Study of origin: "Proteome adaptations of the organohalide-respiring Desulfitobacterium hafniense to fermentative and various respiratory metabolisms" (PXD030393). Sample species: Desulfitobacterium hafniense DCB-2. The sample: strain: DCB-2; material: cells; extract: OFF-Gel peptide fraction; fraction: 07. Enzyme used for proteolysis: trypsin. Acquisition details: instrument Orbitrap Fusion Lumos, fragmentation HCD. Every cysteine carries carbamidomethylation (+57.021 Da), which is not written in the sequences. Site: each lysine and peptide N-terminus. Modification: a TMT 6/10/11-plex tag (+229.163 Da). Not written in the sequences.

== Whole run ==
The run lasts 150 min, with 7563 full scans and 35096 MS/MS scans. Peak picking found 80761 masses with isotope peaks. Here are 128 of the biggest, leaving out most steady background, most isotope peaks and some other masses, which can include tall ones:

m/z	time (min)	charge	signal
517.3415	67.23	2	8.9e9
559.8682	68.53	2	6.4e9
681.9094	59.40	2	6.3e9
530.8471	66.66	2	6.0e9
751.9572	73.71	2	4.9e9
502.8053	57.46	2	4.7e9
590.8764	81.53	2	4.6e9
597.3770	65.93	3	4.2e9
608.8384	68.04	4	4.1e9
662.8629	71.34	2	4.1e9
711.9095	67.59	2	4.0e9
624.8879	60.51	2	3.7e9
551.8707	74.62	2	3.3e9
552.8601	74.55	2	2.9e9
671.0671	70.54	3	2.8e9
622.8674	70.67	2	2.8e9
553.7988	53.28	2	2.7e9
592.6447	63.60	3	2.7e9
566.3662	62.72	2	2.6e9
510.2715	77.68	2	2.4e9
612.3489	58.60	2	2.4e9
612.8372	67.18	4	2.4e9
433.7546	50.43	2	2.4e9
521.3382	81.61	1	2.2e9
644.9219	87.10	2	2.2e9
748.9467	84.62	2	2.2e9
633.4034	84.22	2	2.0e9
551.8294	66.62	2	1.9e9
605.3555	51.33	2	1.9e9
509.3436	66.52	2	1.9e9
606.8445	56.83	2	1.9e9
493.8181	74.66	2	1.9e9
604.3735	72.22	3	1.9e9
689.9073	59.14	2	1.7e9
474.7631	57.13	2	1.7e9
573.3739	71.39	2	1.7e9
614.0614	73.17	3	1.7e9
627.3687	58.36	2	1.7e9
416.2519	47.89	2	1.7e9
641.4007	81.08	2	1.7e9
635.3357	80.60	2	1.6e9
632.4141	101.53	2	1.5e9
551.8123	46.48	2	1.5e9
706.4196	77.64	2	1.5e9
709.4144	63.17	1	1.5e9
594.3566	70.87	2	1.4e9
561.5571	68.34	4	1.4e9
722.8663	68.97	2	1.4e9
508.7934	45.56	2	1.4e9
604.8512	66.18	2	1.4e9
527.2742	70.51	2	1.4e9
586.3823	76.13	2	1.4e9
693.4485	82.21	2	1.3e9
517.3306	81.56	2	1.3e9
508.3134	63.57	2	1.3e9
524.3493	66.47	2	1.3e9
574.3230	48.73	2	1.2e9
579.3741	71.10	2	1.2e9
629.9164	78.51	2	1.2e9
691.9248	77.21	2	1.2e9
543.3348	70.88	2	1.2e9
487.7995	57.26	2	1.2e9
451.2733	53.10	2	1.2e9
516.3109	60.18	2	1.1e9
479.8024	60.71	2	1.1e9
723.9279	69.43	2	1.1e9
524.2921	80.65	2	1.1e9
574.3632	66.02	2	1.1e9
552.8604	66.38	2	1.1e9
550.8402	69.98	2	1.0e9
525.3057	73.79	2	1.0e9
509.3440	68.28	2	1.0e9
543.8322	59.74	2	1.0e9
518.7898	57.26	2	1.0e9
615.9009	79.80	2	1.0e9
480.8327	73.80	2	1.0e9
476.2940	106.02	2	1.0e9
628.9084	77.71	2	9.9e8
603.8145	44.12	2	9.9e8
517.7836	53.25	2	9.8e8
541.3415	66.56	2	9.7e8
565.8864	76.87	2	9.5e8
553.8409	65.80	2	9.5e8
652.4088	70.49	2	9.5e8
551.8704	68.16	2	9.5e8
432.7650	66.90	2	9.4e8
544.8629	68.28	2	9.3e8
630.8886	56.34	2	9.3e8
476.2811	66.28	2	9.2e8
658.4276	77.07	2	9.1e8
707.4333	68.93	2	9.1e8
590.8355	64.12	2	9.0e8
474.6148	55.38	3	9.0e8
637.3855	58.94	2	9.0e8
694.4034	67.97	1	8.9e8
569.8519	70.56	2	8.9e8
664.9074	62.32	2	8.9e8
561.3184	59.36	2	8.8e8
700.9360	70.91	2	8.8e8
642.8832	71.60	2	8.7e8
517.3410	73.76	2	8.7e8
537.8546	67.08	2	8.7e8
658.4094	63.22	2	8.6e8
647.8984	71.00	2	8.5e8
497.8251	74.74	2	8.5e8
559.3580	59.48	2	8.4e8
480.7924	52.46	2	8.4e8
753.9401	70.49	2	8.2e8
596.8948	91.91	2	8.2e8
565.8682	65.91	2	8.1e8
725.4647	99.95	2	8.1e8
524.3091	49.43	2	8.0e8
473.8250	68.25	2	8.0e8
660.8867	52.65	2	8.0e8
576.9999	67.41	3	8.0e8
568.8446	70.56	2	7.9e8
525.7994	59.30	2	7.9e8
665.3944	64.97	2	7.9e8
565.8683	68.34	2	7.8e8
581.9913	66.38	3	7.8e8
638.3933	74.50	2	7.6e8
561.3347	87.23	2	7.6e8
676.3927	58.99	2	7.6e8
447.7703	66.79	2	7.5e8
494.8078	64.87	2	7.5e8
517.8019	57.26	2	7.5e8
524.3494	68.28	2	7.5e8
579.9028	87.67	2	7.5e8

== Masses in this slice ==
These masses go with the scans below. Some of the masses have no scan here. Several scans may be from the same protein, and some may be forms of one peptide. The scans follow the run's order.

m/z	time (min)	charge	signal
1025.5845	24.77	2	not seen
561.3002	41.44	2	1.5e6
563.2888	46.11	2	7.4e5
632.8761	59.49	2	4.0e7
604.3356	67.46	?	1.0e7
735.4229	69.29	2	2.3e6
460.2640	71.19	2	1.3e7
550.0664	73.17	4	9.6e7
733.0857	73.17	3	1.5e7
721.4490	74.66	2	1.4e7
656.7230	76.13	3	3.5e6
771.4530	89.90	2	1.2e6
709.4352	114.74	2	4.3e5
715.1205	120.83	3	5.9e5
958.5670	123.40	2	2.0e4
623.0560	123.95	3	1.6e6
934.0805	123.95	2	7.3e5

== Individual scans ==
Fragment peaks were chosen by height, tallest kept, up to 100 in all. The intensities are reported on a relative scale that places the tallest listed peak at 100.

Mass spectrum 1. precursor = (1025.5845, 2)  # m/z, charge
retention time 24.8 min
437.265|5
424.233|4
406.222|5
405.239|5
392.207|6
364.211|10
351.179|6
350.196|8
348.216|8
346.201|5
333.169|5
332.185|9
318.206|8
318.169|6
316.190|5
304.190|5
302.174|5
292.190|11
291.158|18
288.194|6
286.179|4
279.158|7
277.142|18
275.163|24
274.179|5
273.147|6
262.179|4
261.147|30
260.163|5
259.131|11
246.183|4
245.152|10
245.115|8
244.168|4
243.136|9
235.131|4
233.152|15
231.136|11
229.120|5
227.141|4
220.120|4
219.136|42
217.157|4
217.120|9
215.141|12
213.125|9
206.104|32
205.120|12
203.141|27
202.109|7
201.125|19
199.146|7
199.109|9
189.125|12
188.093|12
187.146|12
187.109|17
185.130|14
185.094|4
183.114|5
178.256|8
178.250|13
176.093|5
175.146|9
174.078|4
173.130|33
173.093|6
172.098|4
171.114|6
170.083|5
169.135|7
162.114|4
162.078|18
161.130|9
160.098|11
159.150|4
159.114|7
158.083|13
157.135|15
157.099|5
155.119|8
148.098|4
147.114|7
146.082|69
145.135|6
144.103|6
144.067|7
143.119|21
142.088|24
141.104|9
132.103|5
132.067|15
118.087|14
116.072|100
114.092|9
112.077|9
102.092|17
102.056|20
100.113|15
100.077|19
Potential peptides: no confident match

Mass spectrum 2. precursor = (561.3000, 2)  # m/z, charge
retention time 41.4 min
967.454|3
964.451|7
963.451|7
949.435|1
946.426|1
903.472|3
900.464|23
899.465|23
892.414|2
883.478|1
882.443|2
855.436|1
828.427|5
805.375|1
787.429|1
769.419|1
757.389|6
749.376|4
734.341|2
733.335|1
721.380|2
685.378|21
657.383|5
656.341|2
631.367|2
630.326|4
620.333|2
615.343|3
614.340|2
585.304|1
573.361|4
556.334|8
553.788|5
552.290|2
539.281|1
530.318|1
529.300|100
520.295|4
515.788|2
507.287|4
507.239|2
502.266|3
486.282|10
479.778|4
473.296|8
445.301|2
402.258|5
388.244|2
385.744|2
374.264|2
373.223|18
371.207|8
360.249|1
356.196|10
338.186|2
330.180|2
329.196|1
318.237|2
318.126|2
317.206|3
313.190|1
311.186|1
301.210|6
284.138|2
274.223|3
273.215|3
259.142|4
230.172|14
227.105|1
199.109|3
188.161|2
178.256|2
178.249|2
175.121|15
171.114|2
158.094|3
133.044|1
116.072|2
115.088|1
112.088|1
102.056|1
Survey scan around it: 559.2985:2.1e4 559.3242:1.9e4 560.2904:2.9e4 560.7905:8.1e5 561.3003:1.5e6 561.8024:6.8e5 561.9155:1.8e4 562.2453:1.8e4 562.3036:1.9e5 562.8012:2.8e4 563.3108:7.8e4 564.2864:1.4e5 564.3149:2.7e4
Potential peptides: {"ATAM[Oxidation]EPTR": 0.99}
From: Cyclic nucleotide-binding protein (Dhaf_0733, B8FW11)
Peak annotations: [(102.056, "immonium E"), (112.088, "immonium R-NH3"), (158.094, "y1-NH3"), (175.121, "y1"), (230.172, "intact tag"), (259.142, "y2-NH3"), (273.215, "a1"), (301.210, "b1"), (356.196, "y3-NH3"), (373.223, "y3"), (374.264, "a2"), (402.258, "b2"), (445.301, "a3"), (473.296, "b3"), (502.266, "y4"), (529.300, "precursor-CH4SO 2+"), (552.290, "precursor-H2O 2+"), (556.334, "b4-CH4SO"), (585.304, "y5-CH4SO"), (620.333, "b4"), (656.341, "y6-CH4SO"), (685.378, "b5-CH4SO"), (721.380, "a5"), (749.376, "b5"), (757.389, "y7-CH4SO"), (828.427, "b6-H2O"), (883.478, "b7-CH4SO")]

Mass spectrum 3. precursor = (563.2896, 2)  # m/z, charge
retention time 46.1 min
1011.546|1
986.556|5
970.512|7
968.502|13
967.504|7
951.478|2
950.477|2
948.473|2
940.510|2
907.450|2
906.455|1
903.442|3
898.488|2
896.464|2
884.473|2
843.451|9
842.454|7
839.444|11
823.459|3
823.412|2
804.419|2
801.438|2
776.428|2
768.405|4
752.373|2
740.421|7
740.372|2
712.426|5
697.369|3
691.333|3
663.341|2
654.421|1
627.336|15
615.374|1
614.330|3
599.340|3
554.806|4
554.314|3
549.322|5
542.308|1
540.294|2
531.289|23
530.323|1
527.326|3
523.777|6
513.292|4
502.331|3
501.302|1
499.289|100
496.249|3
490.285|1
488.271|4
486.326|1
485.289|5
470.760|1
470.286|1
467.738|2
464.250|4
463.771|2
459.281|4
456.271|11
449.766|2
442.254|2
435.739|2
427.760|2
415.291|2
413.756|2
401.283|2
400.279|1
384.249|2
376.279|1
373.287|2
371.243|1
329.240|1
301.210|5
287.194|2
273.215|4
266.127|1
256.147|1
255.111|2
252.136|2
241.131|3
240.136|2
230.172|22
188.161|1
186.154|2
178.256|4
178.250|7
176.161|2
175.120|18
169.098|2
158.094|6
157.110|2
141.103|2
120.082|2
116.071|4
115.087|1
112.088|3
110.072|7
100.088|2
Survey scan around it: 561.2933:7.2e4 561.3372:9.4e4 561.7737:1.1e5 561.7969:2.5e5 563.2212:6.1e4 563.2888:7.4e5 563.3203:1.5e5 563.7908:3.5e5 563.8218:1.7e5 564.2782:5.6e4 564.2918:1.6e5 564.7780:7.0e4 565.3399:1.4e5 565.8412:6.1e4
Potential peptides: {"AM[Oxidation]ENLM[Oxidation]R": 0.35, "something else": 0.65}
From: ABC transporter related (Dhaf_2015, B8FRD7), if the peptide is right
Peak annotations: [(112.088, "immonium R-NH3"), (157.110, "y1-H2O"), (158.094, "y1-NH3"), (175.120, "y1"), (230.172, "intact tag"), (273.215, "a1"), (301.210, "b1"), (371.243, "y3-CH4SO"), (614.330, "y5-CH4SO"), (691.333, "b4"), (804.419, "b5")]

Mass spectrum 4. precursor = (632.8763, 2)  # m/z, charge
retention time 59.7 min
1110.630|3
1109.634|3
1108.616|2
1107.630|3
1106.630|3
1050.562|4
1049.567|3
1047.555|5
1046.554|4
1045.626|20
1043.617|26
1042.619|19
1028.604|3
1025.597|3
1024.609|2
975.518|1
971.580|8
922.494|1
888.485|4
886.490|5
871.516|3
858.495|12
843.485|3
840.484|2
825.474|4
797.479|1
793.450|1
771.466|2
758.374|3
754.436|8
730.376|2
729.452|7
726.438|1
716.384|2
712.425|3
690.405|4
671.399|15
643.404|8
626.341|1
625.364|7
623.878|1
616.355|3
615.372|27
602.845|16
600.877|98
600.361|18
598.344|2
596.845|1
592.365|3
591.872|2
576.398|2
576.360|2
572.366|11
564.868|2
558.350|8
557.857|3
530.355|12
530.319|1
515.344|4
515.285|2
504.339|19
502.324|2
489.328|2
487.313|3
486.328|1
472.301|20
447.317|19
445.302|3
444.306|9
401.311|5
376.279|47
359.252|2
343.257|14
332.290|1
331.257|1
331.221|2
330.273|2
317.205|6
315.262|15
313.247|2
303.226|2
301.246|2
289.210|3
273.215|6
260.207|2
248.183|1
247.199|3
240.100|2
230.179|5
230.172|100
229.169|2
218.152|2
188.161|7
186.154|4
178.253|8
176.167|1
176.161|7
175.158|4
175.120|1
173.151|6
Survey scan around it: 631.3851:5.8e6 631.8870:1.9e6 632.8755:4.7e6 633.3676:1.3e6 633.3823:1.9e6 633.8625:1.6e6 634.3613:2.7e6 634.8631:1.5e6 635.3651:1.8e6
Potential peptides: {"LEQAM[Oxidation]AK": 0.99}
From: 2-dehydropantoate 2-reductase (Dhaf_0294, B8G0U3)
Peak annotations: [(230.172, "intact tag"), (315.262, "a1"), (343.257, "b1"), (359.252, "y1-NH3"), (376.279, "y1"), (444.306, "a2"), (447.317, "y2"), (472.301, "b2"), (530.355, "y3-CH4SO"), (572.366, "a3"), (600.361, "b3"), (600.877, "precursor-CH4SO 2+"), (643.404, "a4"), (671.399, "b4"), (729.452, "y5-CH4SO"), (754.436, "b5-CH4SO"), (793.450, "y5"), (825.474, "b6-CH4SO"), (858.495, "y6-CH4SO"), (922.494, "y6")]

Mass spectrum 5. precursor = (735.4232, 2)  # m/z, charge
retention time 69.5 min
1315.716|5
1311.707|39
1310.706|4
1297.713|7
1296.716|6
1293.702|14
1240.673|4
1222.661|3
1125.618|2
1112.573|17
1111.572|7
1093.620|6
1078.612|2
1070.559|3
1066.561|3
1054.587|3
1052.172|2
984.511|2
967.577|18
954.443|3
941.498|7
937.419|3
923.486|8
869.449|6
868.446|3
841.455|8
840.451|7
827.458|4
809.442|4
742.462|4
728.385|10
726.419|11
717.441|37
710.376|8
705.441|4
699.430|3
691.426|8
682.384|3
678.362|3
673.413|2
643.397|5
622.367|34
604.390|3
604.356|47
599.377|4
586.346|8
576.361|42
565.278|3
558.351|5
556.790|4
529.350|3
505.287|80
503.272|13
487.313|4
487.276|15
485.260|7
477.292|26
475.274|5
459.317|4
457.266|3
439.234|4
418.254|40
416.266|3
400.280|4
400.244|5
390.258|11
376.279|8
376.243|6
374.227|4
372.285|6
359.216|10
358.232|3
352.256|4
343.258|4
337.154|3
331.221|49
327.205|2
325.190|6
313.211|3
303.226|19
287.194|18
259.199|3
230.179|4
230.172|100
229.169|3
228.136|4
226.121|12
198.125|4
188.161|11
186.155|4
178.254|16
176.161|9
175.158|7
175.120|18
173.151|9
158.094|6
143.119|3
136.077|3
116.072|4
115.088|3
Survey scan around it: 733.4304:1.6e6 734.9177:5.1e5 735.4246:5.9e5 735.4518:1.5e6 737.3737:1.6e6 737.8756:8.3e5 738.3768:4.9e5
Potential peptides: unidentified

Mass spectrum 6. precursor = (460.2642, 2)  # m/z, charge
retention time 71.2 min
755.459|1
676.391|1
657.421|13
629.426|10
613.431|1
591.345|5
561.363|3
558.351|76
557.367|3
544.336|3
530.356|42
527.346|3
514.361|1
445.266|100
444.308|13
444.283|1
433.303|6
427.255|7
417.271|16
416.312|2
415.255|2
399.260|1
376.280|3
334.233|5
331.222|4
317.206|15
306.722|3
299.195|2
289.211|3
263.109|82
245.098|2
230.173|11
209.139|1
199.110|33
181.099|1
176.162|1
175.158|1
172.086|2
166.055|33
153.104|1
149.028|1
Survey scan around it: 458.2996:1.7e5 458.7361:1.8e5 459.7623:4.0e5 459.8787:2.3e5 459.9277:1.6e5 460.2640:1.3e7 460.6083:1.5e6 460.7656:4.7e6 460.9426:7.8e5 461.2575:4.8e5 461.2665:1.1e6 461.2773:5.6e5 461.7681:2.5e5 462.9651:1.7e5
Potential peptides: {"GSAVIM[Oxidation]P": 0.70, "GSAVIMP[Oxidation]": 0.10, "something else": 0.20}
From: Cyclic nucleotide-binding protein (Dhaf_0733, B8FW11), if the peptide is right
Peak annotations (best match): [(263.109, "y2"), (417.271, "a3"), (427.255, "b3-H2O"), (445.266, "b3"), (544.336, "b4"), (657.421, "b5")]

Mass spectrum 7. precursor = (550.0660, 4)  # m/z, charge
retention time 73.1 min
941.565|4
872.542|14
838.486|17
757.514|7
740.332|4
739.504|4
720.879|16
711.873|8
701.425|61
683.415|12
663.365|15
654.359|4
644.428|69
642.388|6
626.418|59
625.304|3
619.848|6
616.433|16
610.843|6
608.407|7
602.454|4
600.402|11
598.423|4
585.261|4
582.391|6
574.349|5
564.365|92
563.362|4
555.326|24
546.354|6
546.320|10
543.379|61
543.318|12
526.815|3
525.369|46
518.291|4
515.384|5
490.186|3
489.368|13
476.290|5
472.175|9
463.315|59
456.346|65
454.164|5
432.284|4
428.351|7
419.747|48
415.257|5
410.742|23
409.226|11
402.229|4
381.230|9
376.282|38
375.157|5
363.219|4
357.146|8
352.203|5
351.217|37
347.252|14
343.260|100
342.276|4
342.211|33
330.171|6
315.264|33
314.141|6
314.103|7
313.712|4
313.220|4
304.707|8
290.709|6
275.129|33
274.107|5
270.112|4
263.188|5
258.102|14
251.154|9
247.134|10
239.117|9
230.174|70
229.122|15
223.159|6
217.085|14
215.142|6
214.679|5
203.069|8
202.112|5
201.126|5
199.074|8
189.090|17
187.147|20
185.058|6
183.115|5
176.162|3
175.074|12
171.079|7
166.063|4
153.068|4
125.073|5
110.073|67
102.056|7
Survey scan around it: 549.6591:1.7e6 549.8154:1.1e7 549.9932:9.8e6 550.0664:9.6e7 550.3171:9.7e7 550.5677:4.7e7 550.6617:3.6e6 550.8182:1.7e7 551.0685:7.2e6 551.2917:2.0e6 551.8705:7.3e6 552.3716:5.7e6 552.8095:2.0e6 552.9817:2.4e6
Potential peptides: {"IISTLDSEGTIHHTSK": 0.99}
From: 2-dehydropantoate 2-reductase (Dhaf_0294, B8G0U3)
Peak annotations: [(102.056, "immonium E"), (110.073, "immonium H"), (171.079, "int. ST-H2O"), (175.074, "int. DS-CO"), (183.115, "int. IS-H2O"), (185.058, "int. DS-H2O"), (187.147, "int. TL-CO"), (189.090, "int. ST"), (199.074, "int. SE-H2O"), (201.126, "int. IS"), (203.069, "int. DS"), (215.142, "int. TL"), (217.085, "int. SE"), (223.159, "y2-H2O 2+"), (229.122, "int. LD"), (230.174, "intact tag"), (239.117, "int. HT"), (247.134, "int. HH-CO"), (251.154, "int. IH"), (274.107, "int. SEG"), (275.129, "int. HH"), (315.264, "a1"), (330.171, "int. TLD"), (342.211, "y4-H2O 2+"), (343.260, "b1"), (351.217, "y4 2+"), (352.203, "int. TIH"), (375.157, "int. SEGT"), (376.282, "y1"), (409.226, "int. GTIH"), (410.742, "y5-H2O 2+"), (419.747, "y5 2+"), (428.351, "a2"), (456.346, "b2"), (463.315, "y2"), (476.290, "y6 2+"), (515.384, "a3"), (525.369, "b3-H2O"), (526.815, "y7 2+"), (543.379, "b3"), (546.320, "y8-H2O 2+"), (546.354, "y3-H2O"), (555.326, "y8 2+"), (564.365, "y3"), (610.843, "y9-H2O 2+"), (616.433, "a4"), (619.848, "y9 2+"), (626.418, "b4-H2O"), (644.428, "b4"), (654.359, "y10-H2O 2+"), (663.365, "y10 2+"), (683.415, "y4-H2O"), (701.425, "y4"), (711.873, "y11-H2O 2+"), (720.879, "y11 2+"), (739.504, "b5-H2O"), (757.514, "b5"), (838.486, "y5"), (872.542, "b6"), (941.565, "b7-H2O")]

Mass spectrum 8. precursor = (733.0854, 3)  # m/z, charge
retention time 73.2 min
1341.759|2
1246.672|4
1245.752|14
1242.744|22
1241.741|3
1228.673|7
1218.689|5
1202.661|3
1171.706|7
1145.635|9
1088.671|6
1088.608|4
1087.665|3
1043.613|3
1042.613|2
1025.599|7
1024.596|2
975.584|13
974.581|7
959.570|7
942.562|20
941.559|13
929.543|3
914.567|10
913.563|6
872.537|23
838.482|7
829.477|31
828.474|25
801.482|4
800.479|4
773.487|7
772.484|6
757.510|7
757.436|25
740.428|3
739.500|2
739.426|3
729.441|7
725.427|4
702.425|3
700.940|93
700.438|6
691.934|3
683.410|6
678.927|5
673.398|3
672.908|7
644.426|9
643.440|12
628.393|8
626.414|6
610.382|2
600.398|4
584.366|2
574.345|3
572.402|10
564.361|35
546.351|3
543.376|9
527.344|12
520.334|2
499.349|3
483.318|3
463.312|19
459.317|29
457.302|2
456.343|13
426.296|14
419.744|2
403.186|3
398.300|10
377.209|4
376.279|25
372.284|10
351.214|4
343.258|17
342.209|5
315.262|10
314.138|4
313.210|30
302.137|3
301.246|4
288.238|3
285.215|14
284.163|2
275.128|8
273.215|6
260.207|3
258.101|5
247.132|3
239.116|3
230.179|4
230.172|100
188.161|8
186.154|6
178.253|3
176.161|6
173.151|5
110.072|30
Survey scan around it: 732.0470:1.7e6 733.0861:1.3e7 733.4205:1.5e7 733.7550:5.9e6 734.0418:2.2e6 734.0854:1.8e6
The same neutral mass as scan 7, in a different charge state and at about the same time. Recurring here: that scan's b5, b6, y1, y2, y3, y4 2+, y5 and y5 2+.
Potential peptides: {"IISTLDSEGTIHHTSK": 0.99}
From: 2-dehydropantoate 2-reductase (Dhaf_0294, B8G0U3)
Peak annotations: [(110.072, "immonium H"), (230.172, "intact tag"), (315.262, "a1"), (342.209, "y4-H2O 2+"), (343.258, "b1"), (351.214, "y4 2+"), (376.279, "y1"), (419.744, "y5 2+"), (456.343, "b2"), (463.312, "y2"), (543.376, "b3"), (546.351, "y3-H2O"), (564.361, "y3"), (626.414, "b4-H2O"), (644.426, "b4"), (683.410, "y4-H2O"), (739.500, "b5-H2O"), (757.510, "b5"), (838.482, "y5"), (872.537, "b6"), (941.559, "b7-H2O"), (959.570, "b7"), (1088.608, "b8"), (1145.635, "b9"), (1228.673, "b10-H2O"), (1341.759, "b11-H2O")]

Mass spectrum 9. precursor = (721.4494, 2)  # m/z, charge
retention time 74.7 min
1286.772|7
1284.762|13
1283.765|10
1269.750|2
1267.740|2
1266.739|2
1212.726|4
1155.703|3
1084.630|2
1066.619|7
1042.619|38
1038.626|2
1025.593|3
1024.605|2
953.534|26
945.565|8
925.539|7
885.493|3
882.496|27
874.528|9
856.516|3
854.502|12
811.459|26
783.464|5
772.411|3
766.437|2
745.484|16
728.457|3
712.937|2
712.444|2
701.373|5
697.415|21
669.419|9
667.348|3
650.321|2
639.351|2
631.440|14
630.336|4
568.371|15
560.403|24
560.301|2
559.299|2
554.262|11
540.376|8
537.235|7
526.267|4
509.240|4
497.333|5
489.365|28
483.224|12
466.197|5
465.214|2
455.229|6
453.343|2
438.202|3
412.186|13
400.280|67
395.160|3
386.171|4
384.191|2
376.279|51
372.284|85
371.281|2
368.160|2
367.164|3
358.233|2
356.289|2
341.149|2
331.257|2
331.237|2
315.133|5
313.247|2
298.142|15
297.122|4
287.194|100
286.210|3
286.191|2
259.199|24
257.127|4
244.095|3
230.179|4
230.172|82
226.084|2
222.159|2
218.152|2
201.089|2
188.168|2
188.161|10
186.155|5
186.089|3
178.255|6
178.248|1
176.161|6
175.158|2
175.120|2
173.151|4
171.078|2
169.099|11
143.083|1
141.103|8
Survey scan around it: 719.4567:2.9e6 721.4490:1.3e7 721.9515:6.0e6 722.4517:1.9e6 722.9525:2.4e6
Potential peptides: {"GLPAENAAIK": 0.99}
From: Leucine--tRNA ligase (leuS, B8FUR3)
Peak annotations: [(141.103, "int. PA-CO"), (143.083, "int. AA"), (169.099, "int. PA"), (186.089, "int. NA"), (201.089, "int. AE"), (226.084, "int. EN-H2O"), (230.172, "intact tag"), (244.095, "int. EN"), (257.127, "int. NAA"), (259.199, "a1"), (287.194, "b1"), (297.122, "int. AEN-H2O"), (298.142, "int. PAE"), (315.133, "int. AEN"), (372.284, "a2"), (376.279, "y1"), (386.171, "int. AENA"), (400.280, "b2"), (412.186, "int. PAEN"), (483.224, "int. PAENA"), (489.365, "y2"), (497.333, "b3"), (540.376, "a4"), (554.262, "int. PAENAA"), (560.403, "y3"), (568.371, "b4"), (631.440, "y4"), (669.419, "a5"), (697.415, "b5"), (712.444, "precursor-H2O 2+"), (712.937, "precursor-NH3 2+"), (728.457, "y5-NH3"), (745.484, "y5"), (783.464, "a6"), (811.459, "b6"), (854.502, "a7"), (856.516, "y6-H2O"), (874.528, "y6"), (882.496, "b7"), (925.539, "a8"), (945.565, "y7"), (953.534, "b8"), (1024.605, "y8-H2O"), (1025.593, "y8-NH3"), (1038.626, "a9"), (1042.619, "y8"), (1066.619, "b9"), (1155.703, "y9")]

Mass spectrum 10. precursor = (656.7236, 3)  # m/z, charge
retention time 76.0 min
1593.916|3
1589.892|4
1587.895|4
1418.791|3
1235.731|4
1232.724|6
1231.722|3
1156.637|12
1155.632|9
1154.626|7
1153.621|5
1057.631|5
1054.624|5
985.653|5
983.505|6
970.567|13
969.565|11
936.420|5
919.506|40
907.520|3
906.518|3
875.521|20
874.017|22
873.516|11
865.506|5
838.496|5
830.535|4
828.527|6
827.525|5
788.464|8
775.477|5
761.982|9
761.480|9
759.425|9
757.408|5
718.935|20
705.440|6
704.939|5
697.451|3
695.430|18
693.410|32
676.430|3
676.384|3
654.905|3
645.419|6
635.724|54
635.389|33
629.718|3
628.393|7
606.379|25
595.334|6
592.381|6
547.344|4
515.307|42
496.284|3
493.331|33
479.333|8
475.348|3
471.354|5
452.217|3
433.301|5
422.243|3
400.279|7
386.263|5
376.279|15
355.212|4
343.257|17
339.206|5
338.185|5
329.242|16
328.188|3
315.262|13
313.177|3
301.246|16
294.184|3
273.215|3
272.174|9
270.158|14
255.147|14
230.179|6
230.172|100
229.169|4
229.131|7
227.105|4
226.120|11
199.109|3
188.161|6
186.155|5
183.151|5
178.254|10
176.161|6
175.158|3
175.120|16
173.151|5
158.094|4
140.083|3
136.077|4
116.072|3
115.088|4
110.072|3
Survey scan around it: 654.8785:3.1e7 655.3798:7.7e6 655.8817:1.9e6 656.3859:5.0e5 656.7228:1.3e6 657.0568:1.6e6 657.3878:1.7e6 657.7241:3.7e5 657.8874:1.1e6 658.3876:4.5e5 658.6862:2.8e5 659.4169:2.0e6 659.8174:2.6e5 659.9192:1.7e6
Potential peptides: {"VADLKPEPQIM[Oxidation]PR": 0.99}
From: FAD dependent oxidoreductase (Dhaf_0834, B8FX11)
Peak annotations: [(158.094, "y1-NH3"), (175.120, "y1"), (230.172, "intact tag"), (255.147, "y2-NH3"), (272.174, "y2"), (301.246, "a1"), (329.242, "b1"), (339.206, "int. PQI"), (355.212, "y3-CH4SO"), (400.279, "b2"), (452.217, "int. PEPQ"), (493.331, "b5 2+"), (515.307, "b3"), (606.379, "b7 2+"), (628.393, "b4"), (635.389, "precursor-CH4SO 3+"), (635.724, "precursor-CH4SO 3+ isotope"), (654.905, "b8 2+"), (693.410, "y6-CH4SO"), (697.451, "int. LKPE"), (718.935, "b9 2+"), (757.408, "y6"), (775.477, "b10 2+"), (919.506, "y8-CH4SO"), (983.505, "y8"), (985.653, "b5")]

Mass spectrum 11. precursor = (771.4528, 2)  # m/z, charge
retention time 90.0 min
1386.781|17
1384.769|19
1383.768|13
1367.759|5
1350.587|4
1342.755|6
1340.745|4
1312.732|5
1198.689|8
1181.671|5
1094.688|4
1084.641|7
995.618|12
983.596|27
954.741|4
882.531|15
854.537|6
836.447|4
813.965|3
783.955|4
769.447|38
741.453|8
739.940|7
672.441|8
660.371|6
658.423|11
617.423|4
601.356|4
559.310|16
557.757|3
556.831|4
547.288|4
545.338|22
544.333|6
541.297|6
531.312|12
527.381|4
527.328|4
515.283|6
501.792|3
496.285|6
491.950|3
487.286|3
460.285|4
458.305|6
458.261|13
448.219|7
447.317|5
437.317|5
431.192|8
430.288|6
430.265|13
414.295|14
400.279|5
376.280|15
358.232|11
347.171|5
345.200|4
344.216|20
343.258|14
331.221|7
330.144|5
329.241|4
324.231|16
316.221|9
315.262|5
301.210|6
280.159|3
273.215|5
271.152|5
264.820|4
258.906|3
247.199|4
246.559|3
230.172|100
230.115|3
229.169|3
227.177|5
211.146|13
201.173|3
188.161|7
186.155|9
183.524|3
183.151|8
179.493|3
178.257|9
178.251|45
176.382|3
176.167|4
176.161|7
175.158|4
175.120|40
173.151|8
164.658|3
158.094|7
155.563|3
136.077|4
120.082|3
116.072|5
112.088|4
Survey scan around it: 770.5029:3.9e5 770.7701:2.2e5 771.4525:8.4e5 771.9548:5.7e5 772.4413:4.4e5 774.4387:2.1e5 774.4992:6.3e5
Potential peptides: {"NNTPLILVTGDR": 0.99}
From: Putative cell wall binding repeat 2-containing protein (Dhaf_2312, B8FTA9)
Peak annotations: [(112.088, "immonium R-NH3"), (158.094, "y1-NH3"), (175.120, "y1"), (230.172, "intact tag"), (316.221, "a1"), (324.231, "int. PLI"), (330.144, "y3-NH3"), (344.216, "b1"), (347.171, "y3"), (430.265, "a2"), (431.192, "y4-NH3"), (437.317, "int. PLIL"), (448.219, "y4"), (458.261, "b2"), (531.312, "a3"), (541.297, "b3-H2O"), (547.288, "y5"), (559.310, "b3"), (660.371, "y6"), (741.453, "a5"), (769.447, "b5"), (854.537, "a6"), (882.531, "b6"), (983.596, "y9"), (995.618, "b7"), (1084.641, "y10"), (1094.688, "b8"), (1181.671, "y11-NH3"), (1198.689, "y11")]

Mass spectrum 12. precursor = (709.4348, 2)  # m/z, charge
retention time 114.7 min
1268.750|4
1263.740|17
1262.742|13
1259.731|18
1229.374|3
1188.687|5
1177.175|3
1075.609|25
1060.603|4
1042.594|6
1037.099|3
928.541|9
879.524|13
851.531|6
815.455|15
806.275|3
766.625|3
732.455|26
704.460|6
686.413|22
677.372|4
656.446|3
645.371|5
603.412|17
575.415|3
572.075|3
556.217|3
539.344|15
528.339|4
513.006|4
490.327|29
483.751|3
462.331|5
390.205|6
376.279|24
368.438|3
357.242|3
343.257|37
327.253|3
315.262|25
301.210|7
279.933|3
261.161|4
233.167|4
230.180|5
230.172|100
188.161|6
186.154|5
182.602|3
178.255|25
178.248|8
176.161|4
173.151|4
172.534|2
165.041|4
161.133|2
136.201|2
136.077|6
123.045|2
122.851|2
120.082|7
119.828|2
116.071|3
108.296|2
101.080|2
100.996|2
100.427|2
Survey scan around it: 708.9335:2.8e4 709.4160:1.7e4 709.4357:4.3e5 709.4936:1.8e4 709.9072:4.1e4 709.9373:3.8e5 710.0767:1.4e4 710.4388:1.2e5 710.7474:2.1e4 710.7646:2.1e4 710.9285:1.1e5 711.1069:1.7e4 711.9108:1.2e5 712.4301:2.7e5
Potential peptides: {"IFLEFYK": 0.99}
From: Leucine--tRNA ligase (leuS, B8FUR3)
Peak annotations: [(120.082, "immonium F"), (136.077, "immonium Y"), (230.172, "intact tag"), (233.167, "int. FL-CO"), (261.161, "int. FL"), (315.262, "a1"), (343.257, "b1"), (376.279, "y1"), (390.205, "int. FLE"), (462.331, "a2"), (490.327, "b2"), (539.344, "y2"), (575.415, "a3"), (603.412, "b3"), (686.413, "y3"), (704.460, "a4"), (732.455, "b4"), (815.455, "y4"), (851.531, "a5"), (879.524, "b5"), (928.541, "y5"), (1042.594, "b6"), (1075.609, "y6")]

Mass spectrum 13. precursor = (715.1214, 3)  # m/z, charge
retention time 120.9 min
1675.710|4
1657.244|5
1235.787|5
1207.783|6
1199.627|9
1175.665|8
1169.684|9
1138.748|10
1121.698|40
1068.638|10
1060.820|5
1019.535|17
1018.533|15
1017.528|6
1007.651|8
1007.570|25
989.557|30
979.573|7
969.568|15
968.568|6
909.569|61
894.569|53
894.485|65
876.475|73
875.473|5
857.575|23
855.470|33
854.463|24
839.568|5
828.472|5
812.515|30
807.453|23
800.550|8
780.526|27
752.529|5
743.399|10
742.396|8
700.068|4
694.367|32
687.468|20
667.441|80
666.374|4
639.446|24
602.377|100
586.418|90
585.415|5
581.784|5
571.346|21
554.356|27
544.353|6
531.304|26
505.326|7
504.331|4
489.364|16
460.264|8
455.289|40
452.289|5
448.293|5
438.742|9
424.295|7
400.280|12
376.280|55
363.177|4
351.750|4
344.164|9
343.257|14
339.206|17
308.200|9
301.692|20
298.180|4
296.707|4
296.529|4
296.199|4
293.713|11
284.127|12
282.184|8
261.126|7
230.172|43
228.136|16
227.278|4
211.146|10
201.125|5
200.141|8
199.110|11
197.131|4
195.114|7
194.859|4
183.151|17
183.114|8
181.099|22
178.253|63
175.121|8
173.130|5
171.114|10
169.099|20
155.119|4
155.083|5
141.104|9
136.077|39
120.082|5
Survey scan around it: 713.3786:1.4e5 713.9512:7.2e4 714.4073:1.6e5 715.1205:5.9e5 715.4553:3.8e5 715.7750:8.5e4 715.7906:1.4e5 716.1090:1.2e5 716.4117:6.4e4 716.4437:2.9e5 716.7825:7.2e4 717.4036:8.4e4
Potential peptides: {"LGPGLININIPPLPEK": 0.99}
From: 5'-nucleotidase SurE (surE, B8FYS8)
Peak annotations: [(230.172, "intact tag"), (301.692, "y3 2+"), (308.200, "int. IPP"), (343.257, "b1"), (376.280, "y1"), (400.280, "b2"), (455.289, "y6 2+"), (505.326, "y2"), (554.356, "b4"), (602.377, "y3"), (639.446, "a5"), (667.441, "b5"), (752.529, "a6"), (780.526, "b6"), (812.515, "y5"), (894.569, "b7"), (909.569, "y6"), (1007.651, "b8"), (1121.698, "b9")]

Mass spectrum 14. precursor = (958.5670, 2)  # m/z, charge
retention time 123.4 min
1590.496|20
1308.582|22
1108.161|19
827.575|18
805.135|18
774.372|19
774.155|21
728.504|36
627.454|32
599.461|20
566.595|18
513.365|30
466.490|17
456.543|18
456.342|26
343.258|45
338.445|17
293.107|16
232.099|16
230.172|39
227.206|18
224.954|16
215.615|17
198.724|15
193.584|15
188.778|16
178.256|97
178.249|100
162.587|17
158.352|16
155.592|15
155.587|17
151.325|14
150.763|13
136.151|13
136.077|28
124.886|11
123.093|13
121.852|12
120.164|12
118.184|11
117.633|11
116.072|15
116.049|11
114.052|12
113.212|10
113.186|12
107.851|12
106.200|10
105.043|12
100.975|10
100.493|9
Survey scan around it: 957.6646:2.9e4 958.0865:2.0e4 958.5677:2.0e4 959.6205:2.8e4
Potential peptides: not identified

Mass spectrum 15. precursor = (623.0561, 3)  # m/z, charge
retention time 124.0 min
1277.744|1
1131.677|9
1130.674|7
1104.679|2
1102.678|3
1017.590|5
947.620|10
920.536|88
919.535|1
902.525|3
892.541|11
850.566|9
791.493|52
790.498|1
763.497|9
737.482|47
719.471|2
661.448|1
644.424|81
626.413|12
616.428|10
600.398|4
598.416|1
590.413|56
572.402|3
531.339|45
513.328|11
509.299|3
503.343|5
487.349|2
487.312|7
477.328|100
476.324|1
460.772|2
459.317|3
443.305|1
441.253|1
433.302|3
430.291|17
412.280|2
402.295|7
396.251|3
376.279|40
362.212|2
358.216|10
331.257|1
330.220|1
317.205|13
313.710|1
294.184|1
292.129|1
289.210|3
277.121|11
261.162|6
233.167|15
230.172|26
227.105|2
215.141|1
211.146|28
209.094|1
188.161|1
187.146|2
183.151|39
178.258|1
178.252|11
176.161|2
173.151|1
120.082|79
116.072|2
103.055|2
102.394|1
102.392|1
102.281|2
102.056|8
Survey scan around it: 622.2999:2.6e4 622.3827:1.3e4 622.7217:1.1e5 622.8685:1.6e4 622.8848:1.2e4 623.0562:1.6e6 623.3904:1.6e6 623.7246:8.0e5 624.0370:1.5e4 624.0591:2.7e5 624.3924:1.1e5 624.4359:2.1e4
Potential peptides: {"SITLFEPLFITK": 0.99}
From: 5'-nucleotidase SurE (surE, B8FYS8)
Peak annotations: [(102.056, "immonium E"), (120.082, "immonium F"), (183.151, "int. PL-CO"), (187.146, "int. IT-CO"), (209.094, "int. EP-H2O"), (211.146, "int. PL"), (215.141, "int. IT"), (227.105, "int. EP"), (230.172, "intact tag"), (233.167, "int. LF-CO"), (261.162, "int. LF"), (277.121, "int. FE"), (289.210, "a1"), (317.205, "b1"), (358.216, "int. PLF"), (362.212, "int. TLF"), (376.279, "y1"), (402.295, "a2"), (412.280, "b2-H2O"), (430.291, "b2"), (459.317, "y2-H2O"), (477.328, "y2"), (503.343, "a3"), (513.328, "b3-H2O"), (531.339, "b3"), (572.402, "y3-H2O"), (590.413, "y3"), (616.428, "a4"), (626.413, "b4-H2O"), (644.424, "b4"), (719.471, "y4-H2O"), (737.482, "y4"), (763.497, "a5"), (791.493, "b5"), (850.566, "y5"), (892.541, "a6"), (902.525, "b6-H2O"), (920.536, "b6"), (947.620, "y6"), (1017.590, "b7"), (1102.678, "a8"), (1130.674, "b8"), (1131.677, "b8 isotope"), (1277.744, "b9")]

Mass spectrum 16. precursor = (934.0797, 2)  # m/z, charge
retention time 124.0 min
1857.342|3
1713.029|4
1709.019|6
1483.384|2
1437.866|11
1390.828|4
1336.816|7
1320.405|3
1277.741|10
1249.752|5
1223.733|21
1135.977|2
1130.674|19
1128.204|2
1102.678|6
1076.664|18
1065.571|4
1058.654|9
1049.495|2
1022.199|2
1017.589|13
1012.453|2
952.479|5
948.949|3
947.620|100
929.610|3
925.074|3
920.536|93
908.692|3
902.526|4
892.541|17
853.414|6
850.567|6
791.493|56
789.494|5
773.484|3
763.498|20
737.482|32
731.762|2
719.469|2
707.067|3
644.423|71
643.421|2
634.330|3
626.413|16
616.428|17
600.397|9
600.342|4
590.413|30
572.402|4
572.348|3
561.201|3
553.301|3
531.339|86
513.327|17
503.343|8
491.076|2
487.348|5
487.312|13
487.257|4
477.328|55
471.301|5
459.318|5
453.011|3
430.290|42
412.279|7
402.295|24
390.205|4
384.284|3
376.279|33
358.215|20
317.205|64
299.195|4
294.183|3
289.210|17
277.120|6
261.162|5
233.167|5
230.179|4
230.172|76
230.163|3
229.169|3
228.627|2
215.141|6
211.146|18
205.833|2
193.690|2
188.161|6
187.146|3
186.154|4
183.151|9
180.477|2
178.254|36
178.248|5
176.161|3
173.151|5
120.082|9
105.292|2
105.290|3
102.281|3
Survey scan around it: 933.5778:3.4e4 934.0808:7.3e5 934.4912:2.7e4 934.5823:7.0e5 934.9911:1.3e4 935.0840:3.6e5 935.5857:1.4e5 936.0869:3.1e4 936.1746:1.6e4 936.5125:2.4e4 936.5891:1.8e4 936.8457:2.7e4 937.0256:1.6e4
Same neutral mass as scan 15, at another charge and at about the same time. Recurring here: scan 15's b8, b9, y1, y2, y3, y4, y5 and y6.
Potential peptides: {"SITLFEPLFITK": 0.99}
From: 5'-nucleotidase SurE (surE, B8FYS8)
Peak annotations: [(120.082, "immonium F"), (183.151, "int. PL-CO"), (187.146, "int. IT-CO"), (211.146, "int. PL"), (215.141, "int. IT"), (230.172, "intact tag"), (233.167, "int. LF-CO"), (261.162, "int. LF"), (277.120, "int. FE"), (289.210, "a1"), (317.205, "b1"), (358.215, "int. PLF"), (376.279, "y1"), (390.205, "int. LFE"), (402.295, "a2"), (412.279, "b2-H2O"), (430.290, "b2"), (459.318, "y2-H2O"), (471.301, "int. PLFI"), (477.328, "y2"), (487.257, "int. LFEP"), (503.343, "a3"), (513.327, "b3-H2O"), (531.339, "b3"), (572.348, "int. PLFIT"), (572.402, "y3-H2O"), (590.413, "y3"), (616.428, "a4"), (626.413, "b4-H2O"), (644.423, "b4"), (719.469, "y4-H2O"), (737.482, "y4"), (763.498, "a5"), (773.484, "b5-H2O"), (791.493, "b5"), (850.567, "y5"), (892.541, "a6"), (902.526, "b6-H2O"), (920.536, "b6"), (925.074, "precursor-H2O 2+"), (929.610, "y6-H2O"), (947.620, "y6"), (1017.589, "b7"), (1058.654, "y7-H2O"), (1076.664, "y7"), (1102.678, "a8"), (1130.674, "b8"), (1223.733, "y8"), (1249.752, "a9"), (1277.741, "b9"), (1336.816, "y9"), (1390.828, "b10"), (1437.866, "y10")]

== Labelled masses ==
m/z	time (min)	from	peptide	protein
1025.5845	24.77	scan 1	not assigned	-
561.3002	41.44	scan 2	ATAM[Oxidation]EPTR	Cyclic nucleotide-binding protein (B8FW11)
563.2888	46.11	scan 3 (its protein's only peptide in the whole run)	AM[Oxidation]ENLM[Oxidation]R (only a guess)	ABC transporter related (B8FRD7), if the peptide is right (rests on one peptide)
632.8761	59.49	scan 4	LEQAM[Oxidation]AK	2-dehydropantoate 2-reductase (B8G0U3)
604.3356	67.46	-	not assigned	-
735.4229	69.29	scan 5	not assigned	-
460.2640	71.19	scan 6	GSAVIM[Oxidation]P (uncertain)	Cyclic nucleotide-binding protein (B8FW11), if the peptide is right
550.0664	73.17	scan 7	IISTLDSEGTIHHTSK	2-dehydropantoate 2-reductase (B8G0U3)
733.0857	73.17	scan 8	IISTLDSEGTIHHTSK	2-dehydropantoate 2-reductase (B8G0U3)
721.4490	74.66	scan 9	GLPAENAAIK	leuS
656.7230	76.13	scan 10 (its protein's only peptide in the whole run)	VADLKPEPQIM[Oxidation]PR	FAD dependent oxidoreductase (B8FX11) (rests on one peptide)
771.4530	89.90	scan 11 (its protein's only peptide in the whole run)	NNTPLILVTGDR	Putative cell wall binding repeat 2-containing protein (B8FTA9) (rests on one peptide)
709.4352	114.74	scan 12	IFLEFYK	leuS
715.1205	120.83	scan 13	LGPGLININIPPLPEK	surE
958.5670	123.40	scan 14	not assigned	-
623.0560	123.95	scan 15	SITLFEPLFITK	surE
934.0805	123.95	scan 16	SITLFEPLFITK	surE

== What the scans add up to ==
- Scans 4, 7 and 8: 2 peptides of 2-dehydropantoate 2-reductase (Dhaf_0294, B8G0U3). These scans cover residues 127-142 and 162-168 of its 307 residues.
- Scans 9 and 12: 2 peptides of Leucine--tRNA ligase (leuS, B8FUR3). These scans cover residues 83-92 and 139-145 of its 827 residues.
- Scans 13, 15 and 16: 2 peptides of 5'-nucleotidase SurE (surE, B8FYS8). These scans cover residues 45-56 and 152-167 of its 251 residues.